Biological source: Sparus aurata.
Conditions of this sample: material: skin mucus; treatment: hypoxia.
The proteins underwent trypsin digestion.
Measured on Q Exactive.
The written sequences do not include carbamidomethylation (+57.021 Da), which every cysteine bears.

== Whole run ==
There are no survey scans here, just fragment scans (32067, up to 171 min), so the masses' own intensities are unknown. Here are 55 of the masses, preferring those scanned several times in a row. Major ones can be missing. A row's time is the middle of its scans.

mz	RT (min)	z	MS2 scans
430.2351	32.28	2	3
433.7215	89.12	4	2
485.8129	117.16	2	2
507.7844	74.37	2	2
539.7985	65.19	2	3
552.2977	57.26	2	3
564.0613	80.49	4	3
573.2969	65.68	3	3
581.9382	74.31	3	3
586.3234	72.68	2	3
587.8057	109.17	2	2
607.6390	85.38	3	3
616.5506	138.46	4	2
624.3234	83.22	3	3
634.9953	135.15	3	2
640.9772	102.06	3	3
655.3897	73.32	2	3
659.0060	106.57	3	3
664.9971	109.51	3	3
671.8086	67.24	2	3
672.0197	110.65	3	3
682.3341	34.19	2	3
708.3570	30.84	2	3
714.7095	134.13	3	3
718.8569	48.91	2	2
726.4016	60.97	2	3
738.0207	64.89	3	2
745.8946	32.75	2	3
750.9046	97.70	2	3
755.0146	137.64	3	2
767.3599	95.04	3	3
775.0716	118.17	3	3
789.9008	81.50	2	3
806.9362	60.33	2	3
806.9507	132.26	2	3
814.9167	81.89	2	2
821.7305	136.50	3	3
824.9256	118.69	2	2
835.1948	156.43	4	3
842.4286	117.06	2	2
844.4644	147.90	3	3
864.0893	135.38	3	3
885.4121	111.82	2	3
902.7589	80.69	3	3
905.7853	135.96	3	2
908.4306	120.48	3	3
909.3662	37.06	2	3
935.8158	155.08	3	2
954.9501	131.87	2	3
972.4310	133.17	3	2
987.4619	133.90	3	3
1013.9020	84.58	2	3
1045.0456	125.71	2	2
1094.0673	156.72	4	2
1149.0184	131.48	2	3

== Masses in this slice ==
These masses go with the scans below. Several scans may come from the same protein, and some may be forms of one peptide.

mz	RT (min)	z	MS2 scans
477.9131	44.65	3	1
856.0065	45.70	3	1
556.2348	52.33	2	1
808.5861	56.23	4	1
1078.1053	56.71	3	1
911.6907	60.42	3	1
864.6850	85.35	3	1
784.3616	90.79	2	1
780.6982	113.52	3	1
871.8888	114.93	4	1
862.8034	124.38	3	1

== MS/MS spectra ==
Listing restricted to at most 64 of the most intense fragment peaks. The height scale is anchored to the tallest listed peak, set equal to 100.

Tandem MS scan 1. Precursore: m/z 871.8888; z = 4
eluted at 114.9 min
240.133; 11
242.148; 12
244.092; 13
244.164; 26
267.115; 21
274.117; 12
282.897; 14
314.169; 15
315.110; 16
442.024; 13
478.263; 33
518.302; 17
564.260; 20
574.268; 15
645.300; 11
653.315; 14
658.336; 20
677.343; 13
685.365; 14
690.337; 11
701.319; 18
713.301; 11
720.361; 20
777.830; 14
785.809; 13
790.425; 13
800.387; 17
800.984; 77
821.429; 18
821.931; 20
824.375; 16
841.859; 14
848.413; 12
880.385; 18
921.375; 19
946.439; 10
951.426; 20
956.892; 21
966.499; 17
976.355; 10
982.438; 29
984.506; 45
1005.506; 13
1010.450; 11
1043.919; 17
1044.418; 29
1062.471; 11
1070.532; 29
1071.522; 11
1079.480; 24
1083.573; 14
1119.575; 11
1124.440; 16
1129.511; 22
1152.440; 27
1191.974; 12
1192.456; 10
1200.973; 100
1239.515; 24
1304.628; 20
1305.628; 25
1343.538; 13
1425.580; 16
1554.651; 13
Likeliest peptide: LGESWQVALVPGCSSACQGAWCQACSDSQRK via the M+1 peak [0.99]
Source protein: Fc gamma binding protein (FCGBP, A0A671TVG4)
What each peak is:
240.133; 11 <unassigned>
242.148; 12 <unassigned>
244.092; 13 <unassigned>
244.164; 26 <unassigned>
267.115; 21 <unassigned>
274.117; 12 <SW internal>
282.897; 14 <unassigned>
314.169; 15 <unassigned>
315.110; 16 <PGC internal>
442.024; 13 <unassigned>
478.263; 33 <unassigned>
518.302; 17 <y4>
564.260; 20 <unassigned>
574.268; 15 <unassigned>
645.300; 11 <unassigned>
653.315; 14 <unassigned>
658.336; 20 <unassigned>
677.343; 13 <unassigned>
685.365; 14 <unassigned>
690.337; 11 <unassigned>
701.319; 18 <b6>
713.301; 11 <y11++>
720.361; 20 <y6>
777.830; 14 <unassigned>
785.809; 13 <unassigned>
790.425; 13 <unassigned>
800.387; 17 <b7>
800.984; 77 <y21+++>
821.429; 18 <unassigned>
821.931; 20 <unassigned>
824.375; 16 <unassigned>
841.859; 14 <unassigned>
848.413; 12 <unassigned>
880.385; 18 <y7>
921.375; 19 <y15++>
946.439; 10 <unassigned>
951.426; 20 <y8>
956.892; 21 <y16++>
966.499; 17 <b9-H2O>
976.355; 10 <unassigned>
982.438; 29 <unassigned>
984.506; 45 <b9>
1005.506; 13 <unassigned>
1010.450; 11 <unassigned>
1043.919; 17 <y18++>
1044.418; 29 <y18++ isotope>
1062.471; 11 <unassigned>
1070.532; 29 <unassigned>
1071.522; 11 <unassigned>
1079.480; 24 <y9>
1083.573; 14 <b10>
1119.575; 11 <unassigned>
1124.440; 16 <unassigned>
1129.511; 22 <unassigned>
1152.440; 27 <y20++>
1191.974; 12 <y21-H2O++>
1192.456; 10 <y21-NH3++>
1200.973; 100 <y21++>
1239.515; 24 <y10>
1304.628; 20 <unassigned>
1305.628; 25 <unassigned>
1343.538; 13 <unassigned>
1425.580; 16 <y11>
1554.651; 13 <unassigned>

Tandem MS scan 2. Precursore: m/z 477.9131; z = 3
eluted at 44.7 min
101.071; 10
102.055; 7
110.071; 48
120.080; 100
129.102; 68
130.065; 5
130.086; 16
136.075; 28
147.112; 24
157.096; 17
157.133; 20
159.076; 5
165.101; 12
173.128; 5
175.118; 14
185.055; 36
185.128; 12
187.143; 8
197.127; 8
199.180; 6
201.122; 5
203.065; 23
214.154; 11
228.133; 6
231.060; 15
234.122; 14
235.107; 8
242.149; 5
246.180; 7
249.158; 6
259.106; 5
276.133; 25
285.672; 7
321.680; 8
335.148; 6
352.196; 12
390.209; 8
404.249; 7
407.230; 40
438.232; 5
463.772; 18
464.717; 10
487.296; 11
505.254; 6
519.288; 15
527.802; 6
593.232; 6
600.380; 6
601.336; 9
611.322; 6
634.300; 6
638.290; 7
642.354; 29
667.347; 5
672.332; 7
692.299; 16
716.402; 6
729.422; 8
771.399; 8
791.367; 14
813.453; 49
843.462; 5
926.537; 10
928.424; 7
Likeliest peptide: DDFQLPSRQPTK [0.99]
Source protein: Fc gamma binding protein (FCGBP, A0A671TVG4)
What each peak is:
101.071; 10 <Imm-Q>
102.055; 7 <unassigned>
110.071; 48 <unassigned>
120.080; 100 <Imm-F>
129.102; 68 <y1-H2O>
130.065; 5 <unassigned>
130.086; 16 <y1-NH3>
136.075; 28 <unassigned>
147.112; 24 <y1>
157.096; 17 <unassigned>
157.133; 20 <unassigned>
159.076; 5 <unassigned>
165.101; 12 <unassigned>
173.128; 5 <unassigned>
175.118; 14 <unassigned>
185.055; 36 <unassigned>
185.128; 12 <unassigned>
187.143; 8 <unassigned>
197.127; 8 <unassigned>
199.180; 6 <unassigned>
201.122; 5 <unassigned>
203.065; 23 <a2>
214.154; 11 <unassigned>
228.133; 6 <y4-H2O++>
231.060; 15 <b2>
234.122; 14 <unassigned>
235.107; 8 <unassigned>
242.149; 5 <unassigned>
246.180; 7 <unassigned>
249.158; 6 <unassigned>
259.106; 5 <unassigned>
276.133; 25 <unassigned>
285.672; 7 <unassigned>
321.680; 8 <unassigned>
335.148; 6 <unassigned>
352.196; 12 <unassigned>
390.209; 8 <unassigned>
404.249; 7 <unassigned>
407.230; 40 <y7++>
438.232; 5 <unassigned>
463.772; 18 <y8++>
464.717; 10 <unassigned>
487.296; 11 <unassigned>
505.254; 6 <unassigned>
519.288; 15 <y9-NH3++>
527.802; 6 <y9++>
593.232; 6 <unassigned>
600.380; 6 <unassigned>
601.336; 9 <y10++>
611.322; 6 <unassigned>
634.300; 6 <b11-H2O++>
638.290; 7 <unassigned>
642.354; 29 <unassigned>
667.347; 5 <PSRQPT internal>
672.332; 7 <unassigned>
692.299; 16 <unassigned>
716.402; 6 <y6>
729.422; 8 <unassigned>
771.399; 8 <unassigned>
791.367; 14 <unassigned>
813.453; 49 <y7>
843.462; 5 <unassigned>
926.537; 10 <y8>
928.424; 7 <unassigned>

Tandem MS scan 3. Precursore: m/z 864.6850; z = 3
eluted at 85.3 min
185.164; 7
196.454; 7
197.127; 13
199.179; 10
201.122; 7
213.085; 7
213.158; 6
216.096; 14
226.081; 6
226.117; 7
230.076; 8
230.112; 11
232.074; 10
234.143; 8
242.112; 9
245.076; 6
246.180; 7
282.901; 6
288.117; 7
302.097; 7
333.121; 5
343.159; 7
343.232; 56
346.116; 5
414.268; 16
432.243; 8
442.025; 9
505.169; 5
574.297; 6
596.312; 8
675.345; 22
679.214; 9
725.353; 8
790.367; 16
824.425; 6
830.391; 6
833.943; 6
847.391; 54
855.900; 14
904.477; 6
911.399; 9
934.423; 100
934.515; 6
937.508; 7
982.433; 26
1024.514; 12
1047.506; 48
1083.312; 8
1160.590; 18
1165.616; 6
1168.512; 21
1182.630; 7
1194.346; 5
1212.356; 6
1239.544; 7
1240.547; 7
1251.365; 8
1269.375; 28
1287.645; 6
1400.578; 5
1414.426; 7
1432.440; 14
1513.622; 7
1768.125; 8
Likeliest peptide: ACTEGCECDEGYLLSGDTCAPVK [0.99]
Source protein: Fc gamma binding protein (FCGBP, A0A671TVG4)
What each peak is:
185.164; 7 <unassigned>
196.454; 7 <unassigned>
197.127; 13 <PV internal>
199.179; 10 <unassigned>
201.122; 7 <LS internal>
213.085; 7 <unassigned>
213.158; 6 <unassigned>
216.096; 14 <unassigned>
226.081; 6 <unassigned>
226.117; 7 <unassigned>
230.076; 8 <unassigned>
230.112; 11 <unassigned>
232.074; 10 <b2>
234.143; 8 <unassigned>
242.112; 9 <unassigned>
245.076; 6 <DE internal>
246.180; 7 <y2>
282.901; 6 <unassigned>
288.117; 7 <TEG internal>
302.097; 7 <DEG internal>
333.121; 5 <b3>
343.159; 7 <unassigned>
343.232; 56 <y3>
346.116; 5 <unassigned>
414.268; 16 <y4>
432.243; 8 <unassigned>
442.025; 9 <unassigned>
505.169; 5 <unassigned>
574.297; 6 <y5>
596.312; 8 <unassigned>
675.345; 22 <y6>
679.214; 9 <b6>
725.353; 8 <unassigned>
790.367; 16 <y7>
824.425; 6 <unassigned>
830.391; 6 <unassigned>
833.943; 6 <unassigned>
847.391; 54 <y8>
855.900; 14 <unassigned>
904.477; 6 <unassigned>
911.399; 9 <unassigned>
934.423; 100 <y9>
934.515; 6 <unassigned>
937.508; 7 <unassigned>
982.433; 26 <unassigned>
1024.514; 12 <unassigned>
1047.506; 48 <y10>
1083.312; 8 <b9>
1160.590; 18 <y11>
1165.616; 6 <unassigned>
1168.512; 21 <unassigned>
1182.630; 7 <unassigned>
1194.346; 5 <b10-H2O>
1212.356; 6 <b10>
1239.544; 7 <unassigned>
1240.547; 7 <unassigned>
1251.365; 8 <b11-H2O>
1269.375; 28 <b11>
1287.645; 6 <unassigned>
1400.578; 5 <unassigned>
1414.426; 7 <b12-H2O>
1432.440; 14 <b12>
1513.622; 7 <unassigned>
1768.125; 8 <unassigned>

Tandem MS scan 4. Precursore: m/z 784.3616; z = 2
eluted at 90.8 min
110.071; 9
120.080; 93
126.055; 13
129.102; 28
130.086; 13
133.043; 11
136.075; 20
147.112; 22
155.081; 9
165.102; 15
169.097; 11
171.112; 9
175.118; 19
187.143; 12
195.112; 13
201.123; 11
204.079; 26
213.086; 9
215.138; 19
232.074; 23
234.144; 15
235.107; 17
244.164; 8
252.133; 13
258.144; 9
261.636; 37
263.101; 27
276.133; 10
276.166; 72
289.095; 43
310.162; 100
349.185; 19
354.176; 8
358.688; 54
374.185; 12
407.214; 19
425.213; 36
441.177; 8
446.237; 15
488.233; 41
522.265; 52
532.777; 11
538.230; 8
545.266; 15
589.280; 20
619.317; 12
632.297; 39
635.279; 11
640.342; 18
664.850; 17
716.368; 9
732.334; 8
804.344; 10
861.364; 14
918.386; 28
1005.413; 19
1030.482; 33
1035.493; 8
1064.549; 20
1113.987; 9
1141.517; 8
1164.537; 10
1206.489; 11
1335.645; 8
Likeliest peptide: FDFQGTCTYTLSK [0.90]
Source protein: Fc gamma binding protein (FCGBP, A0A671TVG4)
What each peak is:
110.071; 9 <unassigned>
120.080; 93 <Imm-F>
126.055; 13 <unassigned>
129.102; 28 <y1-H2O>
130.086; 13 <y1-NH3>
133.043; 11 <Imm-C(cam)>
136.075; 20 <Imm-Y>
147.112; 22 <y1>
155.081; 9 <unassigned>
165.102; 15 <unassigned>
169.097; 11 <unassigned>
171.112; 9 <unassigned>
175.118; 19 <unassigned>
187.143; 12 <unassigned>
195.112; 13 <unassigned>
201.123; 11 <unassigned>
204.079; 26 <unassigned>
213.086; 9 <unassigned>
215.138; 19 <unassigned>
232.074; 23 <unassigned>
234.144; 15 <y2>
235.107; 17 <a2>
244.164; 8 <unassigned>
252.133; 13 <unassigned>
258.144; 9 <unassigned>
261.636; 37 <unassigned>
263.101; 27 <b2>
276.133; 10 <unassigned>
276.166; 72 <unassigned>
289.095; 43 <unassigned>
310.162; 100 <unassigned>
349.185; 19 <unassigned>
354.176; 8 <unassigned>
358.688; 54 <unassigned>
374.185; 12 <unassigned>
407.214; 19 <unassigned>
425.213; 36 <unassigned>
441.177; 8 <unassigned>
446.237; 15 <unassigned>
488.233; 41 <unassigned>
522.265; 52 <unassigned>
532.777; 11 <unassigned>
538.230; 8 <b4>
545.266; 15 <unassigned>
589.280; 20 <unassigned>
619.317; 12 <unassigned>
632.297; 39 <unassigned>
635.279; 11 <unassigned>
640.342; 18 <unassigned>
664.850; 17 <unassigned>
716.368; 9 <unassigned>
732.334; 8 <unassigned>
804.344; 10 <unassigned>
861.364; 14 <unassigned>
918.386; 28 <unassigned>
1005.413; 19 <unassigned>
1030.482; 33 <y9>
1035.493; 8 <unassigned>
1064.549; 20 <unassigned>
1113.987; 9 <unassigned>
1141.517; 8 <y10-NH3>
1164.537; 10 <unassigned>
1206.489; 11 <unassigned>
1335.645; 8 <unassigned>

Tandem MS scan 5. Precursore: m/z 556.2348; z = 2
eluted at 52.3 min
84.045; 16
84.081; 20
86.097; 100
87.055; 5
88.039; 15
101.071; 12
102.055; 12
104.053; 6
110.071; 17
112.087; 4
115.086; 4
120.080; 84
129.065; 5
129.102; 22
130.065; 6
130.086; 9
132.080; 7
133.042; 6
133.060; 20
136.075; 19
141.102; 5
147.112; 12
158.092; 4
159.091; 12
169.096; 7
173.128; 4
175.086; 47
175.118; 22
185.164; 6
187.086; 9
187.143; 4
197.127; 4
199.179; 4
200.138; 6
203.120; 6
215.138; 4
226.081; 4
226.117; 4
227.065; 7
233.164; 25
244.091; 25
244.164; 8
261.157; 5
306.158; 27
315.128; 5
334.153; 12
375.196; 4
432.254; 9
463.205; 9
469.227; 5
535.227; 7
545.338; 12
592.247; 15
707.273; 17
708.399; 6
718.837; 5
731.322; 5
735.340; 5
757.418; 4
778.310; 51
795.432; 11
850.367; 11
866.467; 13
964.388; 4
Likeliest peptide: FWADEACGR [0.99]
Source protein: Fc gamma binding protein (FCGBP, A0A671TVG4)
What each peak is:
84.045; 16 <Imm-E-H2O>
84.081; 20 <unassigned>
86.097; 100 <unassigned>
87.055; 5 <unassigned>
88.039; 15 <Imm-D>
101.071; 12 <unassigned>
102.055; 12 <Imm-E>
104.053; 6 <unassigned>
110.071; 17 <unassigned>
112.087; 4 <Imm-R-NH3>
115.086; 4 <unassigned>
120.080; 84 <Imm-F>
129.065; 5 <unassigned>
129.102; 22 <unassigned>
130.065; 6 <unassigned>
130.086; 9 <unassigned>
132.080; 7 <unassigned>
133.042; 6 <Imm-C(cam)>
133.060; 20 <unassigned>
136.075; 19 <unassigned>
141.102; 5 <unassigned>
147.112; 12 <unassigned>
158.092; 4 <y1-NH3>
159.091; 12 <Imm-W>
169.096; 7 <unassigned>
173.128; 4 <unassigned>
175.086; 47 <unassigned>
175.118; 22 <y1>
185.164; 6 <unassigned>
187.086; 9 <unassigned>
187.143; 4 <unassigned>
197.127; 4 <unassigned>
199.179; 4 <unassigned>
200.138; 6 <unassigned>
203.120; 6 <unassigned>
215.138; 4 <unassigned>
226.081; 4 <unassigned>
226.117; 4 <unassigned>
227.065; 7 <unassigned>
233.164; 25 <unassigned>
244.091; 25 <unassigned>
244.164; 8 <unassigned>
261.157; 5 <unassigned>
306.158; 27 <a2>
315.128; 5 <unassigned>
334.153; 12 <b2>
375.196; 4 <unassigned>
432.254; 9 <unassigned>
463.205; 9 <y4>
469.227; 5 <unassigned>
535.227; 7 <unassigned>
545.338; 12 <unassigned>
592.247; 15 <y5>
707.273; 17 <y6>
708.399; 6 <unassigned>
718.837; 5 <unassigned>
731.322; 5 <unassigned>
735.340; 5 <unassigned>
757.418; 4 <unassigned>
778.310; 51 <y7>
795.432; 11 <unassigned>
850.367; 11 <unassigned>
866.467; 13 <unassigned>
964.388; 4 <y8>
Probable second peptide in the scan: LFDSICNNK, 2+, precursor 555.77. Ions: 147.11: y1, 261.16: b2, 375.20: y3, 535.23: y4, 735.34: y6, 850.37: b7

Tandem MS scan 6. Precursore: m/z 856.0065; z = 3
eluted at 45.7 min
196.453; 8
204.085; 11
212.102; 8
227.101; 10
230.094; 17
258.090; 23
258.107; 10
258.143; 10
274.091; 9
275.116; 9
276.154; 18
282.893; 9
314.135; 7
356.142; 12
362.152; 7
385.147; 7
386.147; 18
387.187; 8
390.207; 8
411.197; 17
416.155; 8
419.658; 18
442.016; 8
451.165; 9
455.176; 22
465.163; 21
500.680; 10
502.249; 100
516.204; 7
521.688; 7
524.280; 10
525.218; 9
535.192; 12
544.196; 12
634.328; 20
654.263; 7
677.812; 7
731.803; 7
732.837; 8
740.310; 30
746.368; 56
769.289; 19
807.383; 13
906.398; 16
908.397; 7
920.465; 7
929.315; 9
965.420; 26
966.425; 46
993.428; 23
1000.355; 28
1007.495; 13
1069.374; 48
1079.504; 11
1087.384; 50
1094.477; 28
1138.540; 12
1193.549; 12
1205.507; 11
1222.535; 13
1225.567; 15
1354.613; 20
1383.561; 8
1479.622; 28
Likeliest peptide: HSHYEDCASPCQTSCPFPEEK [0.99]
Source protein: Fc gamma binding protein (FCGBP, A0A671TVG4)
What each peak is:
196.453; 8 <unassigned>
204.085; 11 <unassigned>
212.102; 8 <unassigned>
227.101; 10 <PE internal>
230.094; 17 <PC-CO internal>
258.090; 23 <PC internal>
258.107; 10 <unassigned>
258.143; 10 <y2-H2O>
274.091; 9 <unassigned>
275.116; 9 <unassigned>
276.154; 18 <y2>
282.893; 9 <unassigned>
314.135; 7 <unassigned>
356.142; 12 <PEE internal>
362.152; 7 <b3>
385.147; 7 <b6++>
386.147; 18 <PCQ internal>
387.187; 8 <y3-H2O>
390.207; 8 <unassigned>
411.197; 17 <unassigned>
416.155; 8 <CASP internal>
419.658; 18 <unassigned>
442.016; 8 <unassigned>
451.165; 9 <unassigned>
455.176; 22 <unassigned>
465.163; 21 <b7++>
500.680; 10 <b8++>
502.249; 100 <y4>
516.204; 7 <unassigned>
521.688; 7 <unassigned>
524.280; 10 <unassigned>
525.218; 9 <b4>
535.192; 12 <b9-H2O++>
544.196; 12 <b9++>
634.328; 20 <unassigned>
654.263; 7 <b5>
677.812; 7 <unassigned>
731.803; 7 <y12-NH3++>
732.837; 8 <unassigned>
740.310; 30 <y12++>
746.368; 56 <y6>
769.289; 19 <b6>
807.383; 13 <unassigned>
906.398; 16 <y7>
908.397; 7 <unassigned>
920.465; 7 <unassigned>
929.315; 9 <b7>
965.420; 26 <unassigned>
966.425; 46 <unassigned>
993.428; 23 <y8>
1000.355; 28 <b8>
1007.495; 13 <unassigned>
1069.374; 48 <b9-H2O>
1079.504; 11 <unassigned>
1087.384; 50 <b9>
1094.477; 28 <y9>
1138.540; 12 <unassigned>
1193.549; 12 <unassigned>
1205.507; 11 <y10-NH3>
1222.535; 13 <y10>
1225.567; 15 <unassigned>
1354.613; 20 <unassigned>
1383.561; 8 <unassigned>
1479.622; 28 <y12>

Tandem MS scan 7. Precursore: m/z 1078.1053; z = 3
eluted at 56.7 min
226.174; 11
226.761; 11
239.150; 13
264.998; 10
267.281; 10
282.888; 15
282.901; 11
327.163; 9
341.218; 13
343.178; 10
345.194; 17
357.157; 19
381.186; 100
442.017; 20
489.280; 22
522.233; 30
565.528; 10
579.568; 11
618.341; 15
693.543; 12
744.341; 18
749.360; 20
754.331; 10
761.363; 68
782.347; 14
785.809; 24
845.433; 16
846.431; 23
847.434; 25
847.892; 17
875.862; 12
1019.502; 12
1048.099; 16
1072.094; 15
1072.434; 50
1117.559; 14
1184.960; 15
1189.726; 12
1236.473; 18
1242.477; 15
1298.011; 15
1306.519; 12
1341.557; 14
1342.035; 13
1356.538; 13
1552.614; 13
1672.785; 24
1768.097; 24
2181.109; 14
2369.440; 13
Likeliest peptide: RGERFDPETECQEECVCGEN[+0.9840]GAVSCQK [0.60]
Source protein: Fc gamma binding protein (FCGBP, A0A671TVG4), if the peptide is right
What each peak is:
226.174; 11 <unassigned>
226.761; 11 <unassigned>
239.150; 13 <unassigned>
264.998; 10 <unassigned>
267.281; 10 <unassigned>
282.888; 15 <unassigned>
282.901; 11 <unassigned>
327.163; 9 <unassigned>
341.218; 13 <unassigned>
343.178; 10 <b3>
345.194; 17 <unassigned>
357.157; 19 <unassigned>
381.186; 100 <b6++>
442.017; 20 <unassigned>
489.280; 22 <unassigned>
522.233; 30 <y4>
565.528; 10 <unassigned>
579.568; 11 <unassigned>
618.341; 15 <unassigned>
693.543; 12 <unassigned>
744.341; 18 <b6-NH3>
749.360; 20 <y7>
754.331; 10 <unassigned>
761.363; 68 <b6>
782.347; 14 <unassigned>
785.809; 24 <unassigned>
845.433; 16 <unassigned>
846.431; 23 <unassigned>
847.434; 25 <unassigned>
847.892; 17 <unassigned>
875.862; 12 <unassigned>
1019.502; 12 <unassigned>
1048.099; 16 <unassigned>
1072.094; 15 <p-H2O+++>
1072.434; 50 <p-NH3+++>
1117.559; 14 <unassigned>
1184.960; 15 <b19++>
1189.726; 12 <unassigned>
1236.473; 18 <y21++>
1242.477; 15 <b20++>
1298.011; 15 <b22-NH3++>
1306.519; 12 <b22++>
1341.557; 14 <unassigned>
1342.035; 13 <unassigned>
1356.538; 13 <unassigned>
1552.614; 13 <unassigned>
1672.785; 24 <unassigned>
1768.097; 24 <unassigned>
2181.109; 14 <unassigned>
2369.440; 13 <unassigned>

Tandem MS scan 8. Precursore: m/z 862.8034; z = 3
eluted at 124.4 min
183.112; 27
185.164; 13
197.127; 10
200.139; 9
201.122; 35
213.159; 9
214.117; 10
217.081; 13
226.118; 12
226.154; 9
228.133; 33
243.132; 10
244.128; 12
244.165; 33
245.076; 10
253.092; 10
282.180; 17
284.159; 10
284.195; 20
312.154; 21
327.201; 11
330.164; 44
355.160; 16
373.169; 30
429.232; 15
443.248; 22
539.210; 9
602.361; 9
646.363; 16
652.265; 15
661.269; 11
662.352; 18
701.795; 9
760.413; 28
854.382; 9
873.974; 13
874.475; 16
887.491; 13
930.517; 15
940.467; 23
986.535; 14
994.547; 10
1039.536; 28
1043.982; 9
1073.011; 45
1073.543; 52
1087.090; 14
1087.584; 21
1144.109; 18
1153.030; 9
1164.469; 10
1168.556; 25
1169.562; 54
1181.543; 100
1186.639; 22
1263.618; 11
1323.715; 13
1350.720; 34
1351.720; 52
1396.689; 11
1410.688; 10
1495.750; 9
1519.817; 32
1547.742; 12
Likeliest peptide: VTVNGQQLNLPVHLGEGEVSVIQR [0.99]
Source protein: Fc gamma binding protein (FCGBP, A0A671TVG4)
What each peak is:
183.112; 27 <b2-H2O>
185.164; 13 <unassigned>
197.127; 10 <unassigned>
200.139; 9 <unassigned>
201.122; 35 <b2>
213.159; 9 <unassigned>
214.117; 10 <unassigned>
217.081; 13 <unassigned>
226.118; 12 <unassigned>
226.154; 9 <unassigned>
228.133; 33 <unassigned>
243.132; 10 <unassigned>
244.128; 12 <unassigned>
244.165; 33 <unassigned>
245.076; 10 <unassigned>
253.092; 10 <unassigned>
282.180; 17 <b3-H2O>
284.159; 10 <unassigned>
284.195; 20 <unassigned>
312.154; 21 <unassigned>
327.201; 11 <unassigned>
330.164; 44 <unassigned>
355.160; 16 <unassigned>
373.169; 30 <GEVS internal>
429.232; 15 <unassigned>
443.248; 22 <unassigned>
539.210; 9 <unassigned>
602.361; 9 <y5>
646.363; 16 <unassigned>
652.265; 15 <unassigned>
661.269; 11 <unassigned>
662.352; 18 <y12++>
701.795; 9 <unassigned>
760.413; 28 <y14++>
854.382; 9 <unassigned>
873.974; 13 <y16++>
874.475; 16 <y16++ isotope>
887.491; 13 <y8>
930.517; 15 <y17++>
940.467; 23 <unassigned>
986.535; 14 <unassigned>
994.547; 10 <y18++>
1039.536; 28 <unassigned>
1043.982; 9 <unassigned>
1073.011; 45 <unassigned>
1073.543; 52 <unassigned>
1087.090; 14 <y20++>
1087.584; 21 <y20++ isotope>
1144.109; 18 <y21++>
1153.030; 9 <unassigned>
1164.469; 10 <unassigned>
1168.556; 25 <unassigned>
1169.562; 54 <unassigned>
1181.543; 100 <unassigned>
1186.639; 22 <y11>
1263.618; 11 <unassigned>
1323.715; 13 <unassigned>
1350.720; 34 <unassigned>
1351.720; 52 <unassigned>
1396.689; 11 <unassigned>
1410.688; 10 <unassigned>
1495.750; 9 <unassigned>
1519.817; 32 <y14>
1547.742; 12 <unassigned>

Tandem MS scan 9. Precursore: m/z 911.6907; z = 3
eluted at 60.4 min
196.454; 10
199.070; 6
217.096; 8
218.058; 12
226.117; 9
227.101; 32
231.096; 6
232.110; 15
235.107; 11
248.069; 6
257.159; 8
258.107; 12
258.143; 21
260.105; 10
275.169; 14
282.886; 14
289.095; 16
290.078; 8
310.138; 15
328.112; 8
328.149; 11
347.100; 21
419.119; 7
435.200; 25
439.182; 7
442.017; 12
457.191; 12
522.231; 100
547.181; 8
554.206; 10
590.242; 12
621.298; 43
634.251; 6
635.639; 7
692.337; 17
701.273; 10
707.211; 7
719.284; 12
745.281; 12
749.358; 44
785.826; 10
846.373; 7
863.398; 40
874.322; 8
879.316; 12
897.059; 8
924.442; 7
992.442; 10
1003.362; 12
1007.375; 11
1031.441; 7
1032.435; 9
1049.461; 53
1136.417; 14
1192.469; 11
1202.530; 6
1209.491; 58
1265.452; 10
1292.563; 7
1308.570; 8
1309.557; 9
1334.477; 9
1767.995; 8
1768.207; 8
Likeliest peptide: FDPETECQEECVCGENGAVSCQK [0.99]
Source protein: Fc gamma binding protein (FCGBP, A0A671TVG4)
What each peak is:
196.454; 10 <unassigned>
199.070; 6 <unassigned>
217.096; 8 <unassigned>
218.058; 12 <CG internal>
226.117; 9 <unassigned>
227.101; 32 <PE internal>
231.096; 6 <ET internal>
232.110; 15 <CV-CO internal>
235.107; 11 <a2>
248.069; 6 <SC internal>
257.159; 8 <y2-H2O>
258.107; 12 <QE internal>
258.143; 21 <y2-NH3>
260.105; 10 <CV internal>
275.169; 14 <y2>
282.886; 14 <unassigned>
289.095; 16 <CQ internal>
290.078; 8 <EC internal>
310.138; 15 <PET-H2O internal>
328.112; 8 <unassigned>
328.149; 11 <PET internal>
347.100; 21 <CGE internal>
419.119; 7 <EEC internal>
435.200; 25 <y3>
439.182; 7 <unassigned>
442.017; 12 <unassigned>
457.191; 12 <PETE internal>
522.231; 100 <y4>
547.181; 8 <ECQE internal>
554.206; 10 <unassigned>
590.242; 12 <b5>
621.298; 43 <y5>
634.251; 6 <unassigned>
635.639; 7 <unassigned>
692.337; 17 <y6>
701.273; 10 <b6-H2O>
707.211; 7 <unassigned>
719.284; 12 <b6>
745.281; 12 <PETECQ internal>
749.358; 44 <y7>
785.826; 10 <unassigned>
846.373; 7 <y8-NH3>
863.398; 40 <y8>
874.322; 8 <unassigned>
879.316; 12 <b7>
897.059; 8 <unassigned>
924.442; 7 <unassigned>
992.442; 10 <y9>
1003.362; 12 <unassigned>
1007.375; 11 <b8>
1031.441; 7 <unassigned>
1032.435; 9 <y10-NH3>
1049.461; 53 <y10>
1136.417; 14 <b9>
1192.469; 11 <y11-NH3>
1202.530; 6 <unassigned>
1209.491; 58 <y11>
1265.452; 10 <b10>
1292.563; 7 <unassigned>
1308.570; 8 <y12>
1309.557; 9 <unassigned>
1334.477; 9 <unassigned>
1767.995; 8 <unassigned>
1768.207; 8 <unassigned>

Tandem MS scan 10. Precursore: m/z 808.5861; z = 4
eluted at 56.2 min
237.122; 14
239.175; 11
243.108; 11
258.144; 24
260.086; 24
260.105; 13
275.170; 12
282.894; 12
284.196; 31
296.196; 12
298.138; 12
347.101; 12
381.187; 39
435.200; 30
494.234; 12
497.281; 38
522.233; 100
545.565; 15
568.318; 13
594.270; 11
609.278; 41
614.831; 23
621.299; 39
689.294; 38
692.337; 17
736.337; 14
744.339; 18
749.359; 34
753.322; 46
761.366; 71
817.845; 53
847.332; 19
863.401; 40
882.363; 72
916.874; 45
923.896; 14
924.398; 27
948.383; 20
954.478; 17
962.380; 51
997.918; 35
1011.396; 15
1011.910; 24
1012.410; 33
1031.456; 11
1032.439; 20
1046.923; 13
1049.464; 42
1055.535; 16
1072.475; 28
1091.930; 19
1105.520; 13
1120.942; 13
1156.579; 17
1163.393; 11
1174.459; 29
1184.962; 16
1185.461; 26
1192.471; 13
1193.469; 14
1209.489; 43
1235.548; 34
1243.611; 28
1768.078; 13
Compared with scan 9, this peptide measures about 498.27 Da heavier. The peaks in common include that scan's y3, y4, y5, y6, y7, y8, y10 and y11.
Likeliest peptide: RGERFDPETECQEECVCGENGAVSCQK [0.99]
Source protein: Fc gamma binding protein (FCGBP, A0A671TVG4)
What each peak is:
237.122; 14 <unassigned>
239.175; 11 <unassigned>
243.108; 11 <NGA internal>
258.144; 24 <y2-NH3>
260.086; 24 <unassigned>
260.105; 13 <CV internal>
275.170; 12 <y2>
282.894; 12 <unassigned>
284.196; 31 <unassigned>
296.196; 12 <unassigned>
298.138; 12 <unassigned>
347.101; 12 <CGE internal>
381.187; 39 <b6++>
435.200; 30 <y3>
494.234; 12 <b8++>
497.281; 38 <unassigned>
522.233; 100 <y4>
545.565; 15 <b13+++>
568.318; 13 <unassigned>
594.270; 11 <unassigned>
609.278; 41 <b10++>
614.831; 23 <unassigned>
621.299; 39 <y5>
689.294; 38 <b11++>
692.337; 17 <y6>
736.337; 14 <unassigned>
744.339; 18 <b6-NH3>
749.359; 34 <y7>
753.322; 46 <b12++>
761.366; 71 <b6>
817.845; 53 <b13++>
847.332; 19 <b21+++>
863.401; 40 <y8>
882.363; 72 <b14++>
916.874; 45 <unassigned>
923.896; 14 <unassigned>
924.398; 27 <unassigned>
948.383; 20 <unassigned>
954.478; 17 <unassigned>
962.380; 51 <b15++>
997.918; 35 <unassigned>
1011.396; 15 <unassigned>
1011.910; 24 <b16++>
1012.410; 33 <b16++ isotope>
1031.456; 11 <y10-H2O>
1032.439; 20 <y10-NH3>
1046.923; 13 <unassigned>
1049.464; 42 <y10>
1055.535; 16 <unassigned>
1072.475; 28 <unassigned>
1091.930; 19 <b17++>
1105.520; 13 <unassigned>
1120.942; 13 <unassigned>
1156.579; 17 <unassigned>
1163.393; 11 <unassigned>
1174.459; 29 <unassigned>
1184.962; 16 <b19++>
1185.461; 26 <b19++ isotope>
1192.471; 13 <y11-NH3>
1193.469; 14 <y11-NH3 isotope>
1209.489; 43 <y11>
1235.548; 34 <unassigned>
1243.611; 28 <unassigned>
1768.078; 13 <unassigned>

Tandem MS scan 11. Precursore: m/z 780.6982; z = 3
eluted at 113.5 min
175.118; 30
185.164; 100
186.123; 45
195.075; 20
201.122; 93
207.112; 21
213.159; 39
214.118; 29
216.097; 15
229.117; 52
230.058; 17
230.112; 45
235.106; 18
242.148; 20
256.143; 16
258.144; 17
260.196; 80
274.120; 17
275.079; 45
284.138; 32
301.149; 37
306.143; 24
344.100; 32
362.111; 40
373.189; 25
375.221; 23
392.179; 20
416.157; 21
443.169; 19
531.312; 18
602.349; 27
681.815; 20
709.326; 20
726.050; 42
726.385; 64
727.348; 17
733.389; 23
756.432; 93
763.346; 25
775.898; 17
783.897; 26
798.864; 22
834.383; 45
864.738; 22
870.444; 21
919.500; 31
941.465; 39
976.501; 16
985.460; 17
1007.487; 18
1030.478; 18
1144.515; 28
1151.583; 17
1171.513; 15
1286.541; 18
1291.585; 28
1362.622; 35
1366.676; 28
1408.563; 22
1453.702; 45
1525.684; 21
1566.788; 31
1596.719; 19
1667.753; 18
Likeliest peptide: VLCNSVAAYAFNCHMAGVDIK [0.90]
Source protein: Fc gamma binding protein (FCGBP, A0A671TVG4)
What each peak is:
175.118; 30 <unassigned>
185.164; 100 <a2>
186.123; 45 <unassigned>
195.075; 20 <unassigned>
201.122; 93 <unassigned>
207.112; 21 <unassigned>
213.159; 39 <b2>
214.118; 29 <unassigned>
216.097; 15 <unassigned>
229.117; 52 <unassigned>
230.058; 17 <unassigned>
230.112; 45 <unassigned>
235.106; 18 <unassigned>
242.148; 20 <VAA internal>
256.143; 16 <unassigned>
258.144; 17 <SVA internal>
260.196; 80 <y2>
274.120; 17 <unassigned>
275.079; 45 <unassigned>
284.138; 32 <unassigned>
301.149; 37 <NSV internal>
306.143; 24 <AAY internal>
344.100; 32 <CNS-H2O internal>
362.111; 40 <CNS internal>
373.189; 25 <b3>
375.221; 23 <y3>
392.179; 20 <unassigned>
416.157; 21 <unassigned>
443.169; 19 <unassigned>
531.312; 18 <y5>
602.349; 27 <y6>
681.815; 20 <y12++>
709.326; 20 <unassigned>
726.050; 42 <unassigned>
726.385; 64 <unassigned>
727.348; 17 <unassigned>
733.389; 23 <y7>
756.432; 93 <unassigned>
763.346; 25 <y13++>
775.898; 17 <unassigned>
783.897; 26 <unassigned>
798.864; 22 <y14++>
834.383; 45 <y15++>
864.738; 22 <unassigned>
870.444; 21 <y8>
919.500; 31 <unassigned>
941.465; 39 <unassigned>
976.501; 16 <unassigned>
985.460; 17 <unassigned>
1007.487; 18 <unassigned>
1030.478; 18 <y9>
1144.515; 28 <y10>
1151.583; 17 <unassigned>
1171.513; 15 <unassigned>
1286.541; 18 <unassigned>
1291.585; 28 <y11>
1362.622; 35 <y12>
1366.676; 28 <unassigned>
1408.563; 22 <unassigned>
1453.702; 45 <unassigned>
1525.684; 21 <y13>
1566.788; 31 <unassigned>
1596.719; 19 <y14>
1667.753; 18 <y15>

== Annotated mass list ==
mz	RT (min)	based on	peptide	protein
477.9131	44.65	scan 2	DDFQLPSRQPTK	FCGBP
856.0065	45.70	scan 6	HSHYEDCASPCQTSCPFPEEK	FCGBP
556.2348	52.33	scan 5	FWADEACGR	FCGBP
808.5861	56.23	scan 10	RGERFDPETECQEECVCGENGAVSCQK	FCGBP
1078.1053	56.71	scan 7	RGERFDPETECQEECVCGEN[+0.9840]GAVSCQK (uncertain)	FCGBP, if the peptide is right
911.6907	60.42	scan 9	FDPETECQEECVCGENGAVSCQK	FCGBP
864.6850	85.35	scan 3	ACTEGCECDEGYLLSGDTCAPVK	FCGBP
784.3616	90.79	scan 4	FDFQGTCTYTLSK	FCGBP
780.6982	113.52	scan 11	VLCNSVAAYAFNCHMAGVDIK	FCGBP
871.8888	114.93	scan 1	LGESWQVALVPGCSSACQGAWCQACSDSQRK via the M+1 peak	FCGBP
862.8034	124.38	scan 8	VTVNGQQLNLPVHLGEGEVSVIQR	FCGBP

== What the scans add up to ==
- Scans 1, 2, 3, 4, 5, 6, 8, 9, 10 and 11: 10 peptides of Fc gamma binding protein (FCGBP, A0A671TVG4). These scans cover residues 1212-1224, 1345-1356, 1439-1459, 1690-1713, 1891-1911, 1956-1964, 2166-2196, 2304-2326 and 2339-2365 of its 2948 residues. Scan 7 may belong here too.